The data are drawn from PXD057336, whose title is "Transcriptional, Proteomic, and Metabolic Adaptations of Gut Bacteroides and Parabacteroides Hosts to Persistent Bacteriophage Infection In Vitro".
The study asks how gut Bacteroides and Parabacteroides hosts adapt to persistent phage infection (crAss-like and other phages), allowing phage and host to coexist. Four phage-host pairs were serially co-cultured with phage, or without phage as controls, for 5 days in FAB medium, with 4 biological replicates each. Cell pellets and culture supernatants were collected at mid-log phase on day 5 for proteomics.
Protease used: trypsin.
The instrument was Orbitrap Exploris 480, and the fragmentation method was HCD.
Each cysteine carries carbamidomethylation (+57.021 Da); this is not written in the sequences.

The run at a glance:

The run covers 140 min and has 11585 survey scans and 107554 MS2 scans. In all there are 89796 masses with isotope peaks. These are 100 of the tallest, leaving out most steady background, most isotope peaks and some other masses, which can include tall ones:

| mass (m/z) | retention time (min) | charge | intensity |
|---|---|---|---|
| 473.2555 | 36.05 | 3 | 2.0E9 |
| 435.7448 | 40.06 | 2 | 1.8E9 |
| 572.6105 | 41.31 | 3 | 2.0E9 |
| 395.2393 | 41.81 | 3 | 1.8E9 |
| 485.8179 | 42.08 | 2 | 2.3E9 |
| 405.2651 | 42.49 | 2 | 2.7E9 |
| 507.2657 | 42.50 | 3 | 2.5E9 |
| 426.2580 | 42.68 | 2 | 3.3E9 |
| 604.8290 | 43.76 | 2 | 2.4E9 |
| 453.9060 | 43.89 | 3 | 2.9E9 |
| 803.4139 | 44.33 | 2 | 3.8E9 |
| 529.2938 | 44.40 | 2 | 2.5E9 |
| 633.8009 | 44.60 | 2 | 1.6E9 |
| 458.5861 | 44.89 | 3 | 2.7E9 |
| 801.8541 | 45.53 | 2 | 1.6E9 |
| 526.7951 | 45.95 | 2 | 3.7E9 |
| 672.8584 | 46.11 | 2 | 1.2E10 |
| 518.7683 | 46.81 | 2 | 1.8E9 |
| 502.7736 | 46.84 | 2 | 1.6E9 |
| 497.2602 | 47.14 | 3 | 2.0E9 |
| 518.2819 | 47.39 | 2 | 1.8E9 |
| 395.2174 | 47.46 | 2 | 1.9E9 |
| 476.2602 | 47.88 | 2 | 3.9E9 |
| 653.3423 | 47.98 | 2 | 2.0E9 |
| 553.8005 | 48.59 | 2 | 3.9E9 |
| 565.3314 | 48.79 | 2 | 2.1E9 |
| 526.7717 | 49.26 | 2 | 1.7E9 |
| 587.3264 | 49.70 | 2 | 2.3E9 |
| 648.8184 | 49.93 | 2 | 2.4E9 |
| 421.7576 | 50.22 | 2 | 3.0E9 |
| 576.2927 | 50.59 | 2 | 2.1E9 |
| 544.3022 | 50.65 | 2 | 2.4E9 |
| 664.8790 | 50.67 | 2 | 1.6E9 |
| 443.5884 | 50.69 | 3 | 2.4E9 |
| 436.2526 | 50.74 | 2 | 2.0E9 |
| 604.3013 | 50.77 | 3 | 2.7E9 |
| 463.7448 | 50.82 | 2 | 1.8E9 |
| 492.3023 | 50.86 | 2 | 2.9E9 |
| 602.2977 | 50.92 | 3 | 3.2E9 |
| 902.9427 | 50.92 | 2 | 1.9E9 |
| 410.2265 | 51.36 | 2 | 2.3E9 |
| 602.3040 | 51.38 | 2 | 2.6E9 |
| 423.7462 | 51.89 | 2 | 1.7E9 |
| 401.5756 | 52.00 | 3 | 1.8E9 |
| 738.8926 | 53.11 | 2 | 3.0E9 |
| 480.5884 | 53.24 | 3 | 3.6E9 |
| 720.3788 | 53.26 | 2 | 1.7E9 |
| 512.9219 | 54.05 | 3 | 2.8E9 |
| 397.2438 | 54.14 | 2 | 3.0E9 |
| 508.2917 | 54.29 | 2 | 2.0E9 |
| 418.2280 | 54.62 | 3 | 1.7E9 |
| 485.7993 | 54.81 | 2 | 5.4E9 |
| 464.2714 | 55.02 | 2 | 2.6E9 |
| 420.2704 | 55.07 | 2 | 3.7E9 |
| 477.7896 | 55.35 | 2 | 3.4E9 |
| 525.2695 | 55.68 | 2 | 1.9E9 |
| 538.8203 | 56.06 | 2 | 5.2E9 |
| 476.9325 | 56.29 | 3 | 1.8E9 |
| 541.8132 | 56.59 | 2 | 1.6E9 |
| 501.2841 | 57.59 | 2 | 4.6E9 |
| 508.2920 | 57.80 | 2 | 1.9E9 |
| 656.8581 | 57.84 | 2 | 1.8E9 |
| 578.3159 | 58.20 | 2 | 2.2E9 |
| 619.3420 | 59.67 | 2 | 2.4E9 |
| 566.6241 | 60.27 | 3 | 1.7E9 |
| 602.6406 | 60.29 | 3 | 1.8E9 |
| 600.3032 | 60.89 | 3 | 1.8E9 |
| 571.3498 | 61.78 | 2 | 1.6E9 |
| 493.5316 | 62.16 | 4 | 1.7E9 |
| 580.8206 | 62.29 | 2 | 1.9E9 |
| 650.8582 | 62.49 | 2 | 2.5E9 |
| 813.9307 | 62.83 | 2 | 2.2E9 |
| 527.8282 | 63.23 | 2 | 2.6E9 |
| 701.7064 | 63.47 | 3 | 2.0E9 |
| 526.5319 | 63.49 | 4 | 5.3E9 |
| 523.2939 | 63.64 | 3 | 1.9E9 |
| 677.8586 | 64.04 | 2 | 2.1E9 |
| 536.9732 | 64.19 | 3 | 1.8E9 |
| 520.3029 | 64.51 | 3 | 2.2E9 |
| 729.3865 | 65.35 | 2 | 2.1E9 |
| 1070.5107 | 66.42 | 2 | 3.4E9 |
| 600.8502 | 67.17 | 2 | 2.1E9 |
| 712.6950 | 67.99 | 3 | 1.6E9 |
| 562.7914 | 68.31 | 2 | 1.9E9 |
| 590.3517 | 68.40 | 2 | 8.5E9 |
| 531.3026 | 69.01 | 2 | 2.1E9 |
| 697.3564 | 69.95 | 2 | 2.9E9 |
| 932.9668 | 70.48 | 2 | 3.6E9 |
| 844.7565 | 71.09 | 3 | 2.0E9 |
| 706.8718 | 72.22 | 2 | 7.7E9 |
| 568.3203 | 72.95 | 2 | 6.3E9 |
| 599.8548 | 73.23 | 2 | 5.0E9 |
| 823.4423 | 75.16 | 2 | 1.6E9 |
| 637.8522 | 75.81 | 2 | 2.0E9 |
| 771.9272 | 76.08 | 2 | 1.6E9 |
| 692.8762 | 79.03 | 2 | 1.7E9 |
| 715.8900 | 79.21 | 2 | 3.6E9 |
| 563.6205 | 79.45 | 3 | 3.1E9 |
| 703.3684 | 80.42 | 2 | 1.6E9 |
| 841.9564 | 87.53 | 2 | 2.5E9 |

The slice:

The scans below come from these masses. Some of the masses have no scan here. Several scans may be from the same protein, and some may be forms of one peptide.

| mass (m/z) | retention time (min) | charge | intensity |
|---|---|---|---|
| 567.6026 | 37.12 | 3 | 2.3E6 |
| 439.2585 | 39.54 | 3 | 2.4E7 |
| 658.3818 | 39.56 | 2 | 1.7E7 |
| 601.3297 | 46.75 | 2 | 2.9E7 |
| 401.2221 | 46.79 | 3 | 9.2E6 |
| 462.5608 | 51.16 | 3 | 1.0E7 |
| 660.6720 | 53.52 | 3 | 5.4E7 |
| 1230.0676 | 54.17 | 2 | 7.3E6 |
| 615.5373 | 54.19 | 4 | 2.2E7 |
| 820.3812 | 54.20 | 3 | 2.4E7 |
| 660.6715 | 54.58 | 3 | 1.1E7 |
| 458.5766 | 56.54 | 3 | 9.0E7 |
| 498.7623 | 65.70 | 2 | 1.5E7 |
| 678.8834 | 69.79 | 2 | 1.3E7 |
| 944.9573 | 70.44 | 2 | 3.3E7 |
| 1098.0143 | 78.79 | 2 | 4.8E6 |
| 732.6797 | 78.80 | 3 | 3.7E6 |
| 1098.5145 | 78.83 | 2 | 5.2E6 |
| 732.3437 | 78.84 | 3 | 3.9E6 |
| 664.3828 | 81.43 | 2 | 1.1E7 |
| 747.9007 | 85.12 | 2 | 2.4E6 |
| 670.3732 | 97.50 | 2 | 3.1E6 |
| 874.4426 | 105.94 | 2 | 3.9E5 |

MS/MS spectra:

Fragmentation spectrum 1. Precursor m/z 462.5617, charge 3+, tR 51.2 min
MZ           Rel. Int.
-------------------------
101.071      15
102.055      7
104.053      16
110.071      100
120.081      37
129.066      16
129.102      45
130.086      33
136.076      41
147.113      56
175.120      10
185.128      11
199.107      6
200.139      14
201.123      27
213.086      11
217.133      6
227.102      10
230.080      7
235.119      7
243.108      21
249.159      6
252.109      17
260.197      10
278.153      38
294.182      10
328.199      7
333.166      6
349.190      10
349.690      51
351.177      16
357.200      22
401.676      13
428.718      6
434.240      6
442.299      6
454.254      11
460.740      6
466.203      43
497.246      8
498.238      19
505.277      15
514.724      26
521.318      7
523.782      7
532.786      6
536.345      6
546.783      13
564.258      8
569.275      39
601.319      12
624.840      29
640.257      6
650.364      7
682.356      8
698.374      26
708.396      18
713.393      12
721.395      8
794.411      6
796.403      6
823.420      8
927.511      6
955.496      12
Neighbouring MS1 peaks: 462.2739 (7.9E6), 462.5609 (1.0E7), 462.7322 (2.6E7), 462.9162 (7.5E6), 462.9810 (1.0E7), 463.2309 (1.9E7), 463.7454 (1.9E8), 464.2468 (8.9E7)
Matched peaks: 147.11 y1, 260.20 y2, 536.35 y4, 708.40 y6, 823.42 y7, 460.74 y8(2+), 252.11 b2, 351.18 b3, 466.20 b4, 129.10 y1-H2O, 130.09 y1-NH3, 333.17 b3-H2O, 110.07 imm. H, 136.08 imm. Y
Candidate peptides:
#1 HNVDPDGDYLIK, probability 99%
From: SusD family protein (BILFYP9_02610, A0A6N2VF65, Bacteroides intestinalis)
Further peaks fit a co-eluting peptide: GANIAGFM(+15.99)K (2+), giving 129.07 b2, 243.11 b3, 498.24 y4, 569.28 y5, 682.36 y6, 796.40 y7

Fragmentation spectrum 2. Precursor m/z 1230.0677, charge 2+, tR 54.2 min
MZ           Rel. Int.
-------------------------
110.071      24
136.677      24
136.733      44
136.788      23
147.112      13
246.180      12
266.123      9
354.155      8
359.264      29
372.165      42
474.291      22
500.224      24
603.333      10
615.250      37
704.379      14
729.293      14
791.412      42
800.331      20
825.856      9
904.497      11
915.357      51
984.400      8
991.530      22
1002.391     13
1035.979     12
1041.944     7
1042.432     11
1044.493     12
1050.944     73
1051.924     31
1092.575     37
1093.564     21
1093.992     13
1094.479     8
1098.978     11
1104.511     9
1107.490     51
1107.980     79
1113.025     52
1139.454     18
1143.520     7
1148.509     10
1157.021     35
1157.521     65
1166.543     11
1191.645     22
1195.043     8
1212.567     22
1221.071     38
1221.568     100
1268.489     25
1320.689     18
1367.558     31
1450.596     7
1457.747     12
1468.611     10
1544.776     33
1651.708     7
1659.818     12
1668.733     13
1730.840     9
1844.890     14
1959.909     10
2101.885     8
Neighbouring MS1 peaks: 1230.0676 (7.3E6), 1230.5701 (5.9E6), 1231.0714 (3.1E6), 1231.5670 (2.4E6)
Matched peaks: 147.11 y1, 246.18 y2, 359.26 y3, 474.29 y4, 603.33 y5, 704.38 y6, 791.41 y7, 904.50 y8, 991.53 y9, 1092.58 y10, 1191.65 y11, 1320.69 y12, 1457.75 y13, 1544.78 y14, 1659.82 y15, 1730.84 y16, 1844.89 y17, 1959.91 y18, 1044.49 y19(2+), 1113.03 y20(2+), 372.17 b3, 500.22 b4, 615.25 b5, 729.29 b6, 800.33 b7, 915.36 b8, 1002.39 b9, 1139.45 b10, 1268.49 b11, 1367.56 b12, 1468.61 b13, 1668.73 b15, 1050.94 b19(2+), 1107.49 b20(2+), 1157.02 b21(2+), 1035.98 y19-NH3(2+), 1104.51 y20-NH3(2+), 354.16 b3-H2O, 1450.60 b13-H2O, 1651.71 b15-NH3, 825.86 b15-H2O(2+), 1042.43 b19-NH3(2+), 1148.51 b21-NH3(2+), 1221.07 prec-H2O(2+), 266.12 HQ internal, 110.07 imm. H, 1157.52 b21(2+) 13C, 1221.57 prec-H2O(2+) 13C
Candidate peptides:
#1 AYHQDNADSHEVTSLSTEDLVK, probability 99%
From: SusD family protein (BILFYP9_02610, A0A6N2VF65, Bacteroides intestinalis)

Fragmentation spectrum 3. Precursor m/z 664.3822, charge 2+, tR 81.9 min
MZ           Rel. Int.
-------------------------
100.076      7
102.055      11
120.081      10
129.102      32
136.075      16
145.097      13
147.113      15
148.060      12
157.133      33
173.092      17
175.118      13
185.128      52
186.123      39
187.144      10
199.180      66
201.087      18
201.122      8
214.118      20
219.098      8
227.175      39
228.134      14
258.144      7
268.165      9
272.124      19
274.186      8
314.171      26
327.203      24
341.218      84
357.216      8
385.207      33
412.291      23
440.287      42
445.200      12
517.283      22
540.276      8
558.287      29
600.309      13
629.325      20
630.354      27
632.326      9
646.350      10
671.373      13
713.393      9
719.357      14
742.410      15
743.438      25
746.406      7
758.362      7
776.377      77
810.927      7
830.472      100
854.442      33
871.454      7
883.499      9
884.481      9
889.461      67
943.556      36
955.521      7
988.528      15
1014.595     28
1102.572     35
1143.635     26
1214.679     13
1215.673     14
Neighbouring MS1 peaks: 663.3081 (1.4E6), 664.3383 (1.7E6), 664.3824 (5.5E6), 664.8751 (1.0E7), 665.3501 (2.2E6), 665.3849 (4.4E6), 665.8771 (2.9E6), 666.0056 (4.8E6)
Matched peaks: 175.12 y1, 274.19 y2, 630.35 y5, 743.44 y6, 830.47 y7, 943.56 y8, 1014.60 y9, 1143.64 y10, 1214.68 y11, 185.13 b2, 314.17 b3, 385.21 b4, 157.13 a2, 272.12 AEA internal, 341.22 LIN internal, 102.06 imm. E, 1215.67 y11 13C
Candidate peptides:
#1 IAEAISLINEVR, probability 99%
From: SusD family protein (BILFYP9_02610, A0A6N2VF65, Bacteroides intestinalis)

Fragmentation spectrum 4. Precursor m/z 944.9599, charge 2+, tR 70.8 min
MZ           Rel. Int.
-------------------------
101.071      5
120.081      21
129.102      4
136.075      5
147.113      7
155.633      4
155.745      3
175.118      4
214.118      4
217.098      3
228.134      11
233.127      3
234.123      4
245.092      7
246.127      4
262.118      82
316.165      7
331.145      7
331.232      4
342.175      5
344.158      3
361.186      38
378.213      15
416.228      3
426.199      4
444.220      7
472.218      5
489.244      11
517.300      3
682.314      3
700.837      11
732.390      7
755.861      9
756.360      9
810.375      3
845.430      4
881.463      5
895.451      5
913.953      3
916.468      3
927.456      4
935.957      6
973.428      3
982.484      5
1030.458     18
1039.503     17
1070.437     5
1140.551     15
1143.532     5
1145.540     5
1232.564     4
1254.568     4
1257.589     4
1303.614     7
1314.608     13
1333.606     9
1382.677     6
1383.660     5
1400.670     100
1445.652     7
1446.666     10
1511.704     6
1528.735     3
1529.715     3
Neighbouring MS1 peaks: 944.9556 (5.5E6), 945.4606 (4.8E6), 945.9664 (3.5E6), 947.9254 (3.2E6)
Matched peaks: 147.11 y1, 331.23 y3, 517.30 y5, 732.39 y7, 895.45 y8, 982.48 y9, 1039.50 y10, 1140.55 y11, 1303.61 y12, 1400.67 y13, 700.84 y13(2+), 1528.74 y14, 262.12 b2, 361.19 b3, 489.24 b4, 129.10 y1-H2O, 1511.70 y14-NH3, 755.86 y14-H2O(2+), 756.36 y14-NH3(2+), 245.09 b2-NH3, 344.16 b3-NH3, 472.22 b4-NH3, 234.12 a2, 935.96 prec-H2O(2+), 214.12 NV internal, 228.13 VQ internal, 342.18 NVQ internal, 101.07 imm. Q, 120.08 imm. F, 136.08 imm. Y
Candidate peptides:
#1 FNVQPYTGSYSQADALK, probability 99%
From: SusD family protein (BILFYP9_02610, A0A6N2VF65, Bacteroides intestinalis)

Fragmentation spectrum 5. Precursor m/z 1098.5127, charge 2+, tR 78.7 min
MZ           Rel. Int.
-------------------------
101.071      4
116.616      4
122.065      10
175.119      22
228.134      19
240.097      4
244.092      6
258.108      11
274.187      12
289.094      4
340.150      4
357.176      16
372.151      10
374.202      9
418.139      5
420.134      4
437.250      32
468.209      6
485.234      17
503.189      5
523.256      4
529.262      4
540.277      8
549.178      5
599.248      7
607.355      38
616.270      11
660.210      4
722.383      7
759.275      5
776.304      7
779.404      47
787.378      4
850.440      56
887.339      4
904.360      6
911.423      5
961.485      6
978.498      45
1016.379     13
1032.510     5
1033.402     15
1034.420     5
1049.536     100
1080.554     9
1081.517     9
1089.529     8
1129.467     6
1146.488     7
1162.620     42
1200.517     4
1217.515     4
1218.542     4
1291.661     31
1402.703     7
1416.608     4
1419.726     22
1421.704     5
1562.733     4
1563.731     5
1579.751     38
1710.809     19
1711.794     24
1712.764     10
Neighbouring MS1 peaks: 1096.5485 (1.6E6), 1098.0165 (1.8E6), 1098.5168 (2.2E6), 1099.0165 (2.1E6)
Matched peaks: 175.12 y1, 274.19 y2, 437.25 y3, 607.36 y5, 722.38 y6, 779.40 y7, 850.44 y8, 978.50 y9, 1049.54 y10, 1162.62 y11, 1291.66 y12, 1419.73 y13, 1579.75 y14, 228.13 b2, 357.18 b3, 485.23 b4, 616.27 b5, 776.30 b6, 904.36 b7, 1033.40 b8, 1146.49 b9, 1032.51 y10-NH3, 1402.70 y13-NH3, 1562.73 y14-NH3, 911.42 y16-NH3(2+), 340.15 b3-NH3, 468.21 b4-NH3, 599.25 b5-NH3, 759.28 b6-NH3, 887.34 b7-NH3, 1016.38 b8-NH3, 1129.47 b9-NH3, 240.10 EQ-H2O internal, 244.09 NE internal, 258.11 EQ internal, 289.09 CQ internal, 372.15 NEQ internal, 418.14 CQE internal, 420.13 QMC internal, 503.19 NEQM internal, 549.18 EQMC internal, 101.07 imm. Q, 1563.73 y14-NH3 13C
Candidate peptides:
#1 LNEQMCQEIAQAGDGIYVR as its M+1 isotope, probability 99%
From: VWA domain-containing protein (DW712_12755, A0A139KQI9, Bacteroides intestinalis)

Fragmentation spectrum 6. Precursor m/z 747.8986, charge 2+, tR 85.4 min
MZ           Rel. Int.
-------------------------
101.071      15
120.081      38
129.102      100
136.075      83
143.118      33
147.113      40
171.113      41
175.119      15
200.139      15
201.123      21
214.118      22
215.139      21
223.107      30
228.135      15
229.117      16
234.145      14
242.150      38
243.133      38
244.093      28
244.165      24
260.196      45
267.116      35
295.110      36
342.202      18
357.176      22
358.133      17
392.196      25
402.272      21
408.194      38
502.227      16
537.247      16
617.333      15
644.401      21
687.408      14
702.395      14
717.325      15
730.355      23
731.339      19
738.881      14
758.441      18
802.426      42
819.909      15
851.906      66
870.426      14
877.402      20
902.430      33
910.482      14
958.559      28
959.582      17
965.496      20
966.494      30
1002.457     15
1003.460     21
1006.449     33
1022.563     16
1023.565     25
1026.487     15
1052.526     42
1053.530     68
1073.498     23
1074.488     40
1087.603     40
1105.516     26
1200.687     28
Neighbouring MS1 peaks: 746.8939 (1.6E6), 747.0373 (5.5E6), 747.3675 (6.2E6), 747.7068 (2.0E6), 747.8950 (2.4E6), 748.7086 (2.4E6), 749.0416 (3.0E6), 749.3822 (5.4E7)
Matched peaks: 147.11 y1, 234.15 y2, 644.40 y6, 758.44 y7, 958.56 y9, 1087.60 y10, 1200.69 y11, 295.11 b2, 408.19 b3, 537.25 b4, 129.10 y1-H2O, 267.12 a2, 120.08 imm. F
Candidate peptides:
#1 M(+15.99)FLESINPSLISK, probability 99%
From: VWA domain-containing protein (DW712_12755, A0A139KQI9, Bacteroides intestinalis)
Further peaks fit a co-eluting peptide: MKAEEQVADAISYDDAVAALK (3+), giving 260.20 y2, 402.27 y4, 687.41 y7, 717.33 b6, 802.43 y8, 965.50 y9, 1002.46 b9, 1052.53 y10, 1073.50 b10

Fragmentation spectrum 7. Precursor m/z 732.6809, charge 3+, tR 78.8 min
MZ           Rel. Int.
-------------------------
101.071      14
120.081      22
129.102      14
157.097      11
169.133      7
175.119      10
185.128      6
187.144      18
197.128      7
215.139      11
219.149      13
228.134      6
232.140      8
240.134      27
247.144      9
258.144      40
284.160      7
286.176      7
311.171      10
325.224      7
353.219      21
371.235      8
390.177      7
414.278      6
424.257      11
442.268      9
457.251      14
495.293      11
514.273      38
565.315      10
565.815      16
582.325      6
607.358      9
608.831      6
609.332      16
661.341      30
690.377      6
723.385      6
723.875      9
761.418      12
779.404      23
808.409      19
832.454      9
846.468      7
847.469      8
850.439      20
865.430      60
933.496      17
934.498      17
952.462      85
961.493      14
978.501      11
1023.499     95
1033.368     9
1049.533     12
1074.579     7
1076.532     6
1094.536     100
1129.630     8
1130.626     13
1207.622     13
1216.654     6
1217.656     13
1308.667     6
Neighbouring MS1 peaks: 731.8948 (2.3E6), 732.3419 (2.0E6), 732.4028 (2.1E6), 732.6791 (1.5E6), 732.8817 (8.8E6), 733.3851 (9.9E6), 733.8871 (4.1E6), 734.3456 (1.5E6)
Matched peaks: 175.12 y1, 607.36 y5, 779.40 y7, 850.44 y8, 978.50 y9, 1049.53 y10, 228.13 b2, 101.07 imm. Q
Candidate peptides:
#1 LNEQMCQEIAQAGDGIYVR as its M+1 isotope, probability 90%
From: VWA domain-containing protein (DW712_12755, A0A139KQI9, Bacteroides intestinalis)

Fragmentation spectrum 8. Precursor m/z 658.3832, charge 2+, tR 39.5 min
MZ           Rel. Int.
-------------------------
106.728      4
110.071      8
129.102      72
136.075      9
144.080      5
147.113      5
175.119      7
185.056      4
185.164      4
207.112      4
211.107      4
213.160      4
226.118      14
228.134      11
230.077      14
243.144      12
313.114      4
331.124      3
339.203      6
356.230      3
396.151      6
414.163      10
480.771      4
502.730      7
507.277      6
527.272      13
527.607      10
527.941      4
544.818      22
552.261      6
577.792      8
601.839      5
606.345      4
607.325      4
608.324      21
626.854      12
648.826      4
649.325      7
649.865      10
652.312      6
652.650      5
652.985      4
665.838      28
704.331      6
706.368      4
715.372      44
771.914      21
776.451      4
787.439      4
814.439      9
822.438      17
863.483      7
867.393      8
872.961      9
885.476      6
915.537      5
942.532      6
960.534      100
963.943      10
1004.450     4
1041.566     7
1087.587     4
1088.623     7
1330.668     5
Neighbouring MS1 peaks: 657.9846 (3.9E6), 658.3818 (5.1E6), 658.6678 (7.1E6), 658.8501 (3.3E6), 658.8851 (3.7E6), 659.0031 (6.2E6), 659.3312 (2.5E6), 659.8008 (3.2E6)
Matched peaks: 147.11 y1, 507.28 y5, 606.35 y6, 776.45 y8, 863.48 y9, 960.53 y10, 480.77 y10(2+), 1088.62 y11, 544.82 y11(2+), 601.84 y12(2+), 228.13 b2, 356.23 b3, 129.10 y1-H2O, 942.53 y10-H2O, 211.11 b2-NH3, 339.20 b3-NH3, 649.87 prec-NH3(2+)
Candidate peptides:
#1 LNKPSGIVTTSAK, probability 99%
From: Glycosyl hydrolase family 43 (DWX27_12025, A0AAQ0LMZ6, Bacteroides intestinalis)

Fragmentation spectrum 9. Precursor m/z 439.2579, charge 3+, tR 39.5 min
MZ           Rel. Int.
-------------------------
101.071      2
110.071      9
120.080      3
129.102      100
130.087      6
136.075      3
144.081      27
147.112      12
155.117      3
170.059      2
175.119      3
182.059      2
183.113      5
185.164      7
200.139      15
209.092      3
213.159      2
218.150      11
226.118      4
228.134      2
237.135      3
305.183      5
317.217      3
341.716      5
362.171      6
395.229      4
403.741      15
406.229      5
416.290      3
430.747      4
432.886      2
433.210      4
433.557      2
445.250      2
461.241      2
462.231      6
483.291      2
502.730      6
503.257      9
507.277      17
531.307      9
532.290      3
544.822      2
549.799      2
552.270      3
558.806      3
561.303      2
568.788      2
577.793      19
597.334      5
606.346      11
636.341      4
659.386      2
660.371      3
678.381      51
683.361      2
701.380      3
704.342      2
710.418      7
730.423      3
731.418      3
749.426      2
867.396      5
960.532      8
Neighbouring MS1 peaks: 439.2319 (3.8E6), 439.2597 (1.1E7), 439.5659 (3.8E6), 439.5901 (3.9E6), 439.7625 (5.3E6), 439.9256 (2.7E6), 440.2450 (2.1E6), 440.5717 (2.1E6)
The same neutral mass as scan 8, in a different charge state and at about the same time. The peaks in common include that scan's b2, y1, y5, y6, y10 and y11(2+).
Matched peaks: 147.11 y1, 218.15 y2, 305.18 y3, 406.23 y4, 507.28 y5, 606.35 y6, 960.53 y10, 544.82 y11(2+), 228.13 b2, 597.33 b6, 710.42 b7, 129.10 y1-H2O, 130.09 y1-NH3, 200.14 a2
Candidate peptides:
#1 LNKPSGIVTTSAK, probability 99%
From: Glycosyl hydrolase family 43 (DWX27_12025, A0AAQ0LMZ6, Bacteroides intestinalis)

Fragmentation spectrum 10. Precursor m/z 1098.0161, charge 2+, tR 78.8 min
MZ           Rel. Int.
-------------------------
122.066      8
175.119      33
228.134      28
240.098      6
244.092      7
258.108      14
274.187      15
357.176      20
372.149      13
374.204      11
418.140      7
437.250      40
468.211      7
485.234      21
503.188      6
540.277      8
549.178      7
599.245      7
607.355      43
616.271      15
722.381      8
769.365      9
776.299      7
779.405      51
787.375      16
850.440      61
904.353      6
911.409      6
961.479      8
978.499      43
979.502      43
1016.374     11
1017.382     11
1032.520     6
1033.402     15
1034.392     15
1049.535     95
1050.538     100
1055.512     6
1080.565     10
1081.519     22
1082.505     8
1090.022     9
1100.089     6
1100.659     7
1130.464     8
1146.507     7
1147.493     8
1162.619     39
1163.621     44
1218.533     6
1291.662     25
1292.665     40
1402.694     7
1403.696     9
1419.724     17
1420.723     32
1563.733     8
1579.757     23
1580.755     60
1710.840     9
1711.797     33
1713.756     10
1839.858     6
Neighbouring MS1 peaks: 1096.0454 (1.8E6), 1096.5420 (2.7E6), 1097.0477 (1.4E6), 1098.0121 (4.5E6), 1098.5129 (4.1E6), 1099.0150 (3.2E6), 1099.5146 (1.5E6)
Matched peaks: 175.12 y1, 274.19 y2, 437.25 y3, 607.36 y5, 722.38 y6, 779.41 y7, 850.44 y8, 978.50 y9, 1049.54 y10, 1162.62 y11, 1291.66 y12, 1419.72 y13, 1579.76 y14, 228.13 b2, 357.18 b3, 485.23 b4, 616.27 b5, 776.30 b6, 1033.40 b8, 961.48 y9-NH3, 1402.69 y13-NH3, 911.41 y16-NH3(2+), 468.21 b4-NH3, 599.25 b5-NH3, 1016.37 b8-NH3, 240.10 EQ-H2O internal, 244.09 NE internal, 258.11 EQ internal, 372.15 NEQ internal, 418.14 CQE internal, 503.19 NEQM internal, 549.18 EQMC internal, 979.50 y9 13C, 1017.38 b8-NH3 13C, 1050.54 y10 13C, 1163.62 y11 13C, 1403.70 y13-NH3 13C
Candidate peptides:
#1 LNEQMCQEIAQAGDGIYVR, probability 99%
From: VWA domain-containing protein (DW712_12755, A0A139KQI9, Bacteroides intestinalis)

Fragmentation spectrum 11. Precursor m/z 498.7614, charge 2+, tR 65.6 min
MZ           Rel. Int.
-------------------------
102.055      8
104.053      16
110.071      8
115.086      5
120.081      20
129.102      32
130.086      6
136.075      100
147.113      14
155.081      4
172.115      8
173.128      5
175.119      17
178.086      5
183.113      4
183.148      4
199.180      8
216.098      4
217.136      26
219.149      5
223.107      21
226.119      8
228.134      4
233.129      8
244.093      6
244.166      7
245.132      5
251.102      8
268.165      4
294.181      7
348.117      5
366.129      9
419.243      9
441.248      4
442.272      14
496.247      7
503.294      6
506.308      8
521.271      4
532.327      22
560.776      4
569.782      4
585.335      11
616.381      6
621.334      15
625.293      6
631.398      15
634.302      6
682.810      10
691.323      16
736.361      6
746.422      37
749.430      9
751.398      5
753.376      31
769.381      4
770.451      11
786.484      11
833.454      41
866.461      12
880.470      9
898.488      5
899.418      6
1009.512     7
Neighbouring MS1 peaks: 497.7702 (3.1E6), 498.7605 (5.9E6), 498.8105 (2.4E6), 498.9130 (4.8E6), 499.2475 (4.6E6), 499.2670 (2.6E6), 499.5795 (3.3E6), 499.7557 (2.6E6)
Matched peaks: 175.12 y1, 419.24 y3, 532.33 y4, 631.40 y5, 746.42 y6, 833.45 y7, 251.10 b2, 366.13 b3, 348.12 b3-H2O, 223.11 a2, 104.05 imm. M, 136.08 imm. Y
Candidate peptides:
#1 YSDVLLMR, probability 99%
From: SusD family protein (BILFYP9_02610, A0A6N2VF65, Bacteroides intestinalis)
Further peaks fit a co-eluting peptide: INEEEMKDAFLR (3+), giving 228.13 b2, 506.31 y4, 621.33 y5, 749.43 y6, 880.47 y7, 1009.51 y8

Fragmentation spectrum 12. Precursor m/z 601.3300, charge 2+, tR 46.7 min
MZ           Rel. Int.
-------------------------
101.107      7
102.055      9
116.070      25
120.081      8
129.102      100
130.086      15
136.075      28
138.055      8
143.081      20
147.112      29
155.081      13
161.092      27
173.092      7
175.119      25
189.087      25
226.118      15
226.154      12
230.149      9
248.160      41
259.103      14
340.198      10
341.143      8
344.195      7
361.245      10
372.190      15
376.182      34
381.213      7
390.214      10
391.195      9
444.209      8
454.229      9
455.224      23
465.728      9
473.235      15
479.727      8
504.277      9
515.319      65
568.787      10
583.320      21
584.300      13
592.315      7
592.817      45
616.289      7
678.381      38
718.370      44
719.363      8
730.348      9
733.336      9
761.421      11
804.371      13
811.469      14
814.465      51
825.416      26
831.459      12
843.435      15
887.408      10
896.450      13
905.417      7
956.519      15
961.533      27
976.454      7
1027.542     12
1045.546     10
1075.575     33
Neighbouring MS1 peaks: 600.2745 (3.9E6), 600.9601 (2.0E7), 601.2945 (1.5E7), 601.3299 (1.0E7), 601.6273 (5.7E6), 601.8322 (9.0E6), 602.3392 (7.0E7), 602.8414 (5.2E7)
Matched peaks: 175.12 y1, 391.20 y3, 1045.55 y9, 811.47 b7, 1027.54 b9, 616.29 y5-NH3, 592.82 prec-NH3(2+), 102.06 imm. E
Candidate peptides:
#1 RVELALESER, probability 90%
From: SusD family protein (BILFYP9_02610, A0A6N2VF65, Bacteroides intestinalis)
Further peaks fit a co-eluting peptide: STTDKAEATAM(+15.99)YPGITK (3+), giving 147.11 y1, 189.09 b2, 248.16 y2, 361.25 y3, 515.32 y5, 678.38 y6, 733.34 b7, 804.37 b8, 825.42 y7, 896.45 y8, 905.42 b9, 976.45 b10

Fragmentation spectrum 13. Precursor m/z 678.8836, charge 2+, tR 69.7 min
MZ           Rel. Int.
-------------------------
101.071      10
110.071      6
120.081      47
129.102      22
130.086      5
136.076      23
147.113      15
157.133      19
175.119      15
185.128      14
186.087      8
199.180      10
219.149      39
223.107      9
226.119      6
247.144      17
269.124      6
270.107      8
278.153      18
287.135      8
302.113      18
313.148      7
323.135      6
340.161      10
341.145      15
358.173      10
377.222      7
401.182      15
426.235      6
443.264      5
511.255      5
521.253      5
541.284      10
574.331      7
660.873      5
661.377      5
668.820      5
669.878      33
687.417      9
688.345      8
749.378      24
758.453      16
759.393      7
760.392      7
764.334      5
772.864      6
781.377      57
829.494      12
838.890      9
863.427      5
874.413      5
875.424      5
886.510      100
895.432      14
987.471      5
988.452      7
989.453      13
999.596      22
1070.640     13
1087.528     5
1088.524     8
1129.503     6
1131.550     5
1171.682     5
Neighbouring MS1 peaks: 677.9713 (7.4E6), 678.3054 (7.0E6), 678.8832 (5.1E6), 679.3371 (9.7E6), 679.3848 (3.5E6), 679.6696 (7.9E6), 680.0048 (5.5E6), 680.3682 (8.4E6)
Matched peaks: 175.12 y1, 574.33 y5, 687.42 y6, 758.45 y7, 829.49 y8, 886.51 y9, 999.60 y10, 1070.64 y11, 1171.68 y12, 186.09 b2, 287.14 b3, 358.17 b4, 443.26 y4-NH3, 269.12 b3-H2O, 270.11 b3-NH3, 340.16 b4-H2O, 341.15 b4-NH3, 511.26 b6-NH3, 101.07 a1, 669.88 prec-H2O(2+)
Candidate peptides:
#1 QGTAIGAAINLATR, probability 99%
From: VWA domain-containing protein (DW712_12755, A0A139KQI9, Bacteroides intestinalis)
Further peaks fit a co-eluting peptide: LASYADCYVNDAFGTAHR (3+), giving 185.13 b2, 541.28 y5, 759.39 y7, 874.41 y8, 1087.53 y10

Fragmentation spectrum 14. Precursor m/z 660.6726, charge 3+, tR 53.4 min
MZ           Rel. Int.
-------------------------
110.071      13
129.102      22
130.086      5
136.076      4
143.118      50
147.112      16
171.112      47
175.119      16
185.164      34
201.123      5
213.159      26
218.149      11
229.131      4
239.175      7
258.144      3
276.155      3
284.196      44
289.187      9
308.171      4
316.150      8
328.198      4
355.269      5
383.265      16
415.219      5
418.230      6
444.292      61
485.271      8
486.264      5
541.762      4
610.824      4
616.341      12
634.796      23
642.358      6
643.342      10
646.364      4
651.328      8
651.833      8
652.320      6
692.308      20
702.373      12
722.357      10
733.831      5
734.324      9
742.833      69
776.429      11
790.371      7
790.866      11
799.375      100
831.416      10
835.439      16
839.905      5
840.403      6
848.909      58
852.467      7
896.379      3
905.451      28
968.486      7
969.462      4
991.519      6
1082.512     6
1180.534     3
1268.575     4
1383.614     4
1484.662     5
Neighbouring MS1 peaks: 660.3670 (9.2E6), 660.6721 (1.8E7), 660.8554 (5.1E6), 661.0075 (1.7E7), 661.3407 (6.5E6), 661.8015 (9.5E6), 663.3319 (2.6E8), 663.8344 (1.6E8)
Matched peaks: 147.11 y1, 218.15 y2, 289.19 y3, 418.23 y4, 702.37 y8, 831.42 y9, 968.49 y10, 1082.51 y11, 541.76 y11(2+), 1268.58 y13, 634.80 y13(2+), 1383.61 y14, 692.31 y14(2+), 1484.66 y15, 742.83 y15(2+), 799.38 y16(2+), 848.91 y17(2+), 905.45 y18(2+), 171.11 b2, 284.20 b3, 383.27 b4, 129.10 y1-H2O, 130.09 y1-NH3, 201.12 y2-NH3, 733.83 y15-H2O(2+), 734.32 y15-NH3(2+), 790.37 y16-H2O(2+), 790.87 y16-NH3(2+), 839.91 y17-H2O(2+), 840.40 y17-NH3(2+), 143.12 a2, 355.27 a4, 185.16 VI-CO internal, 213.16 VI internal, 110.07 imm. H
Candidate peptides:
#1 AVIVITDGENHEGGAVEAAK, probability 99%
From: VWA domain-containing protein (DW712_12755, A0A139KQI9, Bacteroides intestinalis)

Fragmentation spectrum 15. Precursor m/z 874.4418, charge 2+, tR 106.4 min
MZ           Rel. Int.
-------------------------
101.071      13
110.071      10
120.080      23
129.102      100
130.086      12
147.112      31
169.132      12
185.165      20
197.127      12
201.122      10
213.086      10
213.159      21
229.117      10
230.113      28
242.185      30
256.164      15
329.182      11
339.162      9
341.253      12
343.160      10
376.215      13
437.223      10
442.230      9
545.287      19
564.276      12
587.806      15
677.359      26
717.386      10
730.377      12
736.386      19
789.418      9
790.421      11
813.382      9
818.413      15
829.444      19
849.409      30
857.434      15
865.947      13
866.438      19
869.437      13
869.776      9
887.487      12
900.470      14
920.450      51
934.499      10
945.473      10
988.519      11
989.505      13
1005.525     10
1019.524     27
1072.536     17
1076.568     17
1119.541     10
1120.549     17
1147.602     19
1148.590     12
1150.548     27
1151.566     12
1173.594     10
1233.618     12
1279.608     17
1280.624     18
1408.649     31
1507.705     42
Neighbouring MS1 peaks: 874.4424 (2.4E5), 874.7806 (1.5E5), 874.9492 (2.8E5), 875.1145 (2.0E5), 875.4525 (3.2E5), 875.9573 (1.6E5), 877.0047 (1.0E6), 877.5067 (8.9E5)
Matched peaks: 147.11 y1, 545.29 y5, 789.42 y7, 988.52 y9, 1119.54 y10, 1072.54 b10, 129.10 y1-H2O, 130.09 y1-NH3, 813.38 b8-H2O, 101.07 imm. Q, 120.08 imm. F
Candidate peptides:
#1 FGDPVLMAQLMPDVSK, probability 90%
From: VWA domain-containing protein (DW712_12755, A0A139KQI9, Bacteroides intestinalis)
Further peaks fit a co-eluting peptide: IKVEEMVAGDIGCTVK (2+), giving 242.19 b2, 341.25 b3, 564.28 y5, 677.36 y6, 730.38 b6, 829.44 b7, 849.41 y8, 920.45 y9, 1150.55 y11, 1507.71 y14

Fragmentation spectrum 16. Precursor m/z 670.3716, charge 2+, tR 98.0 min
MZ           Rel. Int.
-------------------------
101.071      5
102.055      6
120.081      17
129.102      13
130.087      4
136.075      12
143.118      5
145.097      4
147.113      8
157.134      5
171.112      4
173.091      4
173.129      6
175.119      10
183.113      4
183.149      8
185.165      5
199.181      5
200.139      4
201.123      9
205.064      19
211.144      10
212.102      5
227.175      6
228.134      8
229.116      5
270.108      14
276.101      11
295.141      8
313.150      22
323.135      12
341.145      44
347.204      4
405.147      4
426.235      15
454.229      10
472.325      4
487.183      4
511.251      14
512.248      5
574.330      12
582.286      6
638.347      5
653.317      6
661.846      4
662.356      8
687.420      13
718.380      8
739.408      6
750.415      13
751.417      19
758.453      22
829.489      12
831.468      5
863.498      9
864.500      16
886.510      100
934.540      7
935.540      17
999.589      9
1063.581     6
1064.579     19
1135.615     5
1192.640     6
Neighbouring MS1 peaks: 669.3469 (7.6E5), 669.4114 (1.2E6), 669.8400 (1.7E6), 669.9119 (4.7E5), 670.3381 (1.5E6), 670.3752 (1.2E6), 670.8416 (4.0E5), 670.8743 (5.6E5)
Compared with scan 13, the neutral mass is about 17.02 Da lighter. Recurring here: that scan's y1, y5, y6, y7, y8, y9 and y10. Shifted by that mass: scan 13's b3 to 270.11, b4 to 341.15.
Matched peaks: 175.12 y1, 347.20 y3, 574.33 y5, 687.42 y6, 758.45 y7, 829.49 y8, 886.51 y9, 999.59 y10, 270.11 b3, 341.15 b4, 454.23 b5, 511.25 b6, 582.29 b7, 1064.58 b12, 323.14 b4-H2O, 313.15 a4, 426.24 a5, 143.12 IG-CO internal, 145.10 TA-CO internal, 171.11 IG internal, 173.09 TA internal, 200.14 IN-CO internal, 228.13 IN internal, 101.07 imm. Q
Candidate peptides:
#1 (-17.03)-QGTAIGAAINLATR, probability 99%
From: VWA domain-containing protein (DW712_12755, A0A139KQI9, Bacteroides intestinalis)
Further peaks fit a co-eluting peptide: M(+15.99)GAEAIYDLLAR (2+), giving 205.06 b2, 276.10 b3, 405.15 b4, 472.33 y4, 750.42 y6, 863.50 y7, 934.54 y8, 1063.58 y9

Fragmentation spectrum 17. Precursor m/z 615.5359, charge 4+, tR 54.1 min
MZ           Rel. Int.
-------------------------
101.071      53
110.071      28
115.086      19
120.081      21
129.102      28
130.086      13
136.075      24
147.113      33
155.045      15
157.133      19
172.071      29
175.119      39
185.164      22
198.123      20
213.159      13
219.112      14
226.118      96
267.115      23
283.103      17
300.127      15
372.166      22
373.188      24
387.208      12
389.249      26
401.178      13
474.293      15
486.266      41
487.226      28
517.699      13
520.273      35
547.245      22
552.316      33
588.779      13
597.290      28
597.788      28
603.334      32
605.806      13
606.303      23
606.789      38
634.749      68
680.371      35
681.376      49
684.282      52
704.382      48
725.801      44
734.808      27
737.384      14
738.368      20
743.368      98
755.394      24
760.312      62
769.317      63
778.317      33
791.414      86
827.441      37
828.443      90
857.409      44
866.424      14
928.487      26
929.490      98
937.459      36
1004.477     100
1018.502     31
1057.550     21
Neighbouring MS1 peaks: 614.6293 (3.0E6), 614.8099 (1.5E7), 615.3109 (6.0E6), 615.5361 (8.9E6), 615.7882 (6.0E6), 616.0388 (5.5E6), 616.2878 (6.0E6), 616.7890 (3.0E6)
Same neutral mass as scan 2, at another charge and at about the same time. Shared peaks include scan 2's b3, y1, y4, y5, y6 and y7.
Matched peaks: 147.11 y1, 474.29 y4, 603.33 y5, 704.38 y6, 791.41 y7, 372.17 b3, 634.75 b11(2+), 684.28 b12(2+), 734.81 b13(2+), 778.32 b14(2+), 129.10 y1-H2O, 130.09 y1-NH3, 387.21 y7-H2O(2+), 857.41 y16-NH3(2+), 725.80 b13-H2O(2+), 769.32 b14-H2O(2+), 101.07 imm. Q, 110.07 imm. H, 136.08 imm. Y
Candidate peptides:
#1 AYHQDNADSHEVTSLSTEDLVK, probability 90%
From: SusD family protein (BILFYP9_02610, A0A6N2VF65, Bacteroides intestinalis)
Further peaks fit a co-eluting peptide: GNQTFQYTIR (2+), giving 172.07 b2, 175.12 y1, 389.25 y3, 401.18 b4, 552.32 y4, 680.37 y5, 827.44 y6, 928.49 y7

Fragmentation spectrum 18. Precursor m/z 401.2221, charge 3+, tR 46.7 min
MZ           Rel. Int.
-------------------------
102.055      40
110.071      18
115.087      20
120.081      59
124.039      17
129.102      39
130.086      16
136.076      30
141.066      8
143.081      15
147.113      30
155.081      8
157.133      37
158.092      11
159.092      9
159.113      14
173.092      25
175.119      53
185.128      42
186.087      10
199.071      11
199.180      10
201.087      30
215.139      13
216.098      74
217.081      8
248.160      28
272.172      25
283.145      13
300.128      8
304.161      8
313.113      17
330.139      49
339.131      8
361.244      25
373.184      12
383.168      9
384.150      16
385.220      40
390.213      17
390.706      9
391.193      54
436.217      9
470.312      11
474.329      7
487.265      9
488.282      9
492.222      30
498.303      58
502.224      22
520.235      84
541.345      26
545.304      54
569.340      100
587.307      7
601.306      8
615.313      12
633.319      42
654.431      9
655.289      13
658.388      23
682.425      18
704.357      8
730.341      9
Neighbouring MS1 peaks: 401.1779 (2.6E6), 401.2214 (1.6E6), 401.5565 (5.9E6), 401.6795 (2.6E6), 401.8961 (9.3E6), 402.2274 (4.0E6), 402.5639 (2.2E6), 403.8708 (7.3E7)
Matched peaks: 175.12 y1, 304.16 y2, 391.19 y3, 520.24 y4, 633.32 y5, 704.36 y6, 385.22 b3, 498.30 b4, 569.34 b5, 682.43 b6, 158.09 y1-NH3, 373.18 y3-H2O, 502.22 y4-H2O, 615.31 y5-H2O, 120.08 b2-NH3(2+), 470.31 a4, 541.35 a5, 654.43 a6, 102.06 imm. E
Candidate peptides:
#1 RVELALESER, probability 99%
From: SusD family protein (BILFYP9_02610, A0A6N2VF65, Bacteroides intestinalis)
Further peaks fit a co-eluting peptide: KNFPNEIITK (3+), giving 147.11 y1, 248.16 y2, 361.24 y3, 390.21 b3, 474.33 y4, 487.27 b4, 601.31 b5

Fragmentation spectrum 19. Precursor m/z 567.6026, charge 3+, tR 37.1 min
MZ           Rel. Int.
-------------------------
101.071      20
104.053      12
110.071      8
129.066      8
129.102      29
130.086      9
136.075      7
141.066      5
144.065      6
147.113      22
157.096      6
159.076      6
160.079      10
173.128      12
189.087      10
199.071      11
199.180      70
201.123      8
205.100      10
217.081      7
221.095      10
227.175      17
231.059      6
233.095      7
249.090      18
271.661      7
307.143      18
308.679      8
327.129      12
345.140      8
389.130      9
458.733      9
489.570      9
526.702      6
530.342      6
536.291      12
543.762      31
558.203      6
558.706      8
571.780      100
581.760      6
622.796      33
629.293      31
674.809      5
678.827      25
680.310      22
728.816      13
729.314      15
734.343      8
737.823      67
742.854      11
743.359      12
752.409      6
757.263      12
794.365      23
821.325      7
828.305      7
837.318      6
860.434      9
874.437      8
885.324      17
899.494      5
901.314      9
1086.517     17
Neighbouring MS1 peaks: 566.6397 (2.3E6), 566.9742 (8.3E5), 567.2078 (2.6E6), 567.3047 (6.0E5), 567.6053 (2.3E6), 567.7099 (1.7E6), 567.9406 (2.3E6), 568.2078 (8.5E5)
Matched peaks: 308.68 y5(2+), 458.73 y9(2+), 571.78 y11(2+), 629.29 y12(2+), 678.83 y13(2+), 742.85 y14(2+), 217.08 b2, 345.14 b3, 734.34 y14-NH3(2+), 199.07 b2-H2O, 327.13 b3-H2O, 189.09 a2, 101.07 imm. Q, 743.36 y14(2+) 13C
Candidate peptides:
#1 DTQVDPEGAGDTRSPR, probability 90%
From: Glycosyl hydrolase family 43 (DWX27_12025, A0AAQ0LMZ6, Bacteroides intestinalis)

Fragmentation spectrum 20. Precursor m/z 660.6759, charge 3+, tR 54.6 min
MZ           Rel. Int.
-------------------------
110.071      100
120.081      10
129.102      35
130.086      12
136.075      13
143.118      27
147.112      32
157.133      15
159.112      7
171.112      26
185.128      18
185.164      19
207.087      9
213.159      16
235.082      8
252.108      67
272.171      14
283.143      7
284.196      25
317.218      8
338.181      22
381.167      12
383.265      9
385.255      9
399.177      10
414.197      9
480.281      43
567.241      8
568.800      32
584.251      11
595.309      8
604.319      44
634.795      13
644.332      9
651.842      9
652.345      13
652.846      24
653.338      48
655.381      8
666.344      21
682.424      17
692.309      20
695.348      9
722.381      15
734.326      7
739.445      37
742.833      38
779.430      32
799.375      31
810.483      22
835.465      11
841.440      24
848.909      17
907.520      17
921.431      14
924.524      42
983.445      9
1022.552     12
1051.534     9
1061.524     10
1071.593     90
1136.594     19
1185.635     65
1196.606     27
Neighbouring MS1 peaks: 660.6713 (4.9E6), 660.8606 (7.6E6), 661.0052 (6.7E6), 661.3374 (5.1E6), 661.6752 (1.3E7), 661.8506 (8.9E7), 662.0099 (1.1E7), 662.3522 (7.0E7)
Matched peaks: 147.11 y1, 634.80 y13(2+), 692.31 y14(2+), 742.83 y15(2+), 799.38 y16(2+), 848.91 y17(2+), 185.13 b2, 284.20 b3, 383.27 b4, 129.10 y1-H2O, 130.09 y1-NH3, 734.33 y15-NH3(2+), 157.13 a2, 110.07 imm. H
Candidate peptides:
#1 AIVVITDGENHEGGAVEAAK, probability 50%
#2 AVIVITDGENHEGGAVEAAK, probability 40%
Another sequence also explains some of the peaks.

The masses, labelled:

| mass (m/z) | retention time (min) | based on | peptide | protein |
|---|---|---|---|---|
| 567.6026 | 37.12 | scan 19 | DTQVDPEGAGDTRSPR | Glycosyl hydrolase family 43 (A0AAQ0LMZ6) |
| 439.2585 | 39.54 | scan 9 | LNKPSGIVTTSAK | Glycosyl hydrolase family 43 (A0AAQ0LMZ6) |
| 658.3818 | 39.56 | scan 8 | LNKPSGIVTTSAK | Glycosyl hydrolase family 43 (A0AAQ0LMZ6) |
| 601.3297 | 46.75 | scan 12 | RVELALESER | SusD family protein (A0A6N2VF65) |
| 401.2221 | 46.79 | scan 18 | RVELALESER | SusD family protein (A0A6N2VF65) |
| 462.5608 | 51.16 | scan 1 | HNVDPDGDYLIK | SusD family protein (A0A6N2VF65) |
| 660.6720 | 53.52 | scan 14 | AVIVITDGENHEGGAVEAAK | VWA domain-containing protein (A0A139KQI9) |
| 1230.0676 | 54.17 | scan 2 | AYHQDNADSHEVTSLSTEDLVK | SusD family protein (A0A6N2VF65) |
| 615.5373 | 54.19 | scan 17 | AYHQDNADSHEVTSLSTEDLVK | SusD family protein (A0A6N2VF65) |
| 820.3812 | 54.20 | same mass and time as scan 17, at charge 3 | AYHQDNADSHEVTSLSTEDLVK | SusD family protein (A0A6N2VF65) |
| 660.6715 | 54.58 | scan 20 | AIVVITDGENHEGGAVEAAK (uncertain) | - |
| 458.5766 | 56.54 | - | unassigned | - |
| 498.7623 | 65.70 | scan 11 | YSDVLLMR | SusD family protein (A0A6N2VF65) |
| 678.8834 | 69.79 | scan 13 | QGTAIGAAINLATR | VWA domain-containing protein (A0A139KQI9) |
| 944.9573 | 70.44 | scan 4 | FNVQPYTGSYSQADALK | SusD family protein (A0A6N2VF65) |
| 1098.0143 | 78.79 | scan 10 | LNEQMCQEIAQAGDGIYVR | VWA domain-containing protein (A0A139KQI9) |
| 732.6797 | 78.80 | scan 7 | LNEQMCQEIAQAGDGIYVR as its M+1 isotope | VWA domain-containing protein (A0A139KQI9) |
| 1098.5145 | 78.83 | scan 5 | LNEQMCQEIAQAGDGIYVR as its M+1 isotope | VWA domain-containing protein (A0A139KQI9) |
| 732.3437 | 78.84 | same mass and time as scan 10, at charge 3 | LNEQMCQEIAQAGDGIYVR | VWA domain-containing protein (A0A139KQI9) |
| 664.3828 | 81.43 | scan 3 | IAEAISLINEVR | SusD family protein (A0A6N2VF65) |
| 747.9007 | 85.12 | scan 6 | M(+15.99)FLESINPSLISK | VWA domain-containing protein (A0A139KQI9) |
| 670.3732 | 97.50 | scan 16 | (-17.03)-QGTAIGAAINLATR | VWA domain-containing protein (A0A139KQI9) |
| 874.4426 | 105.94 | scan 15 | FGDPVLMAQLMPDVSK | VWA domain-containing protein (A0A139KQI9) |

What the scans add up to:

- Scans 1, 2, 3, 4, 11, 12, 17 and 18: 6 peptides of SusD family protein (BILFYP9_02610, A0A6N2VF65, Bacteroides intestinalis). These scans cover residues 230-251, 406-417, 432-439, 451-462, 483-499 and 506-515 of its 577 residues.
- Scans 5, 6, 7, 10, 13, 14, 15 and 16: 5 peptides of VWA domain-containing protein (DW712_12755, A0A139KQI9, Bacteroides intestinalis). These scans cover residues 37-52, 155-181, 192-211 and 254-272 of its 348 residues.
- Scans 8, 9 and 19: 2 peptides of Glycosyl hydrolase family 43 (DWX27_12025, A0AAQ0LMZ6, Bacteroides intestinalis). These scans cover residues 324-339 and 363-375 of its 375 residues.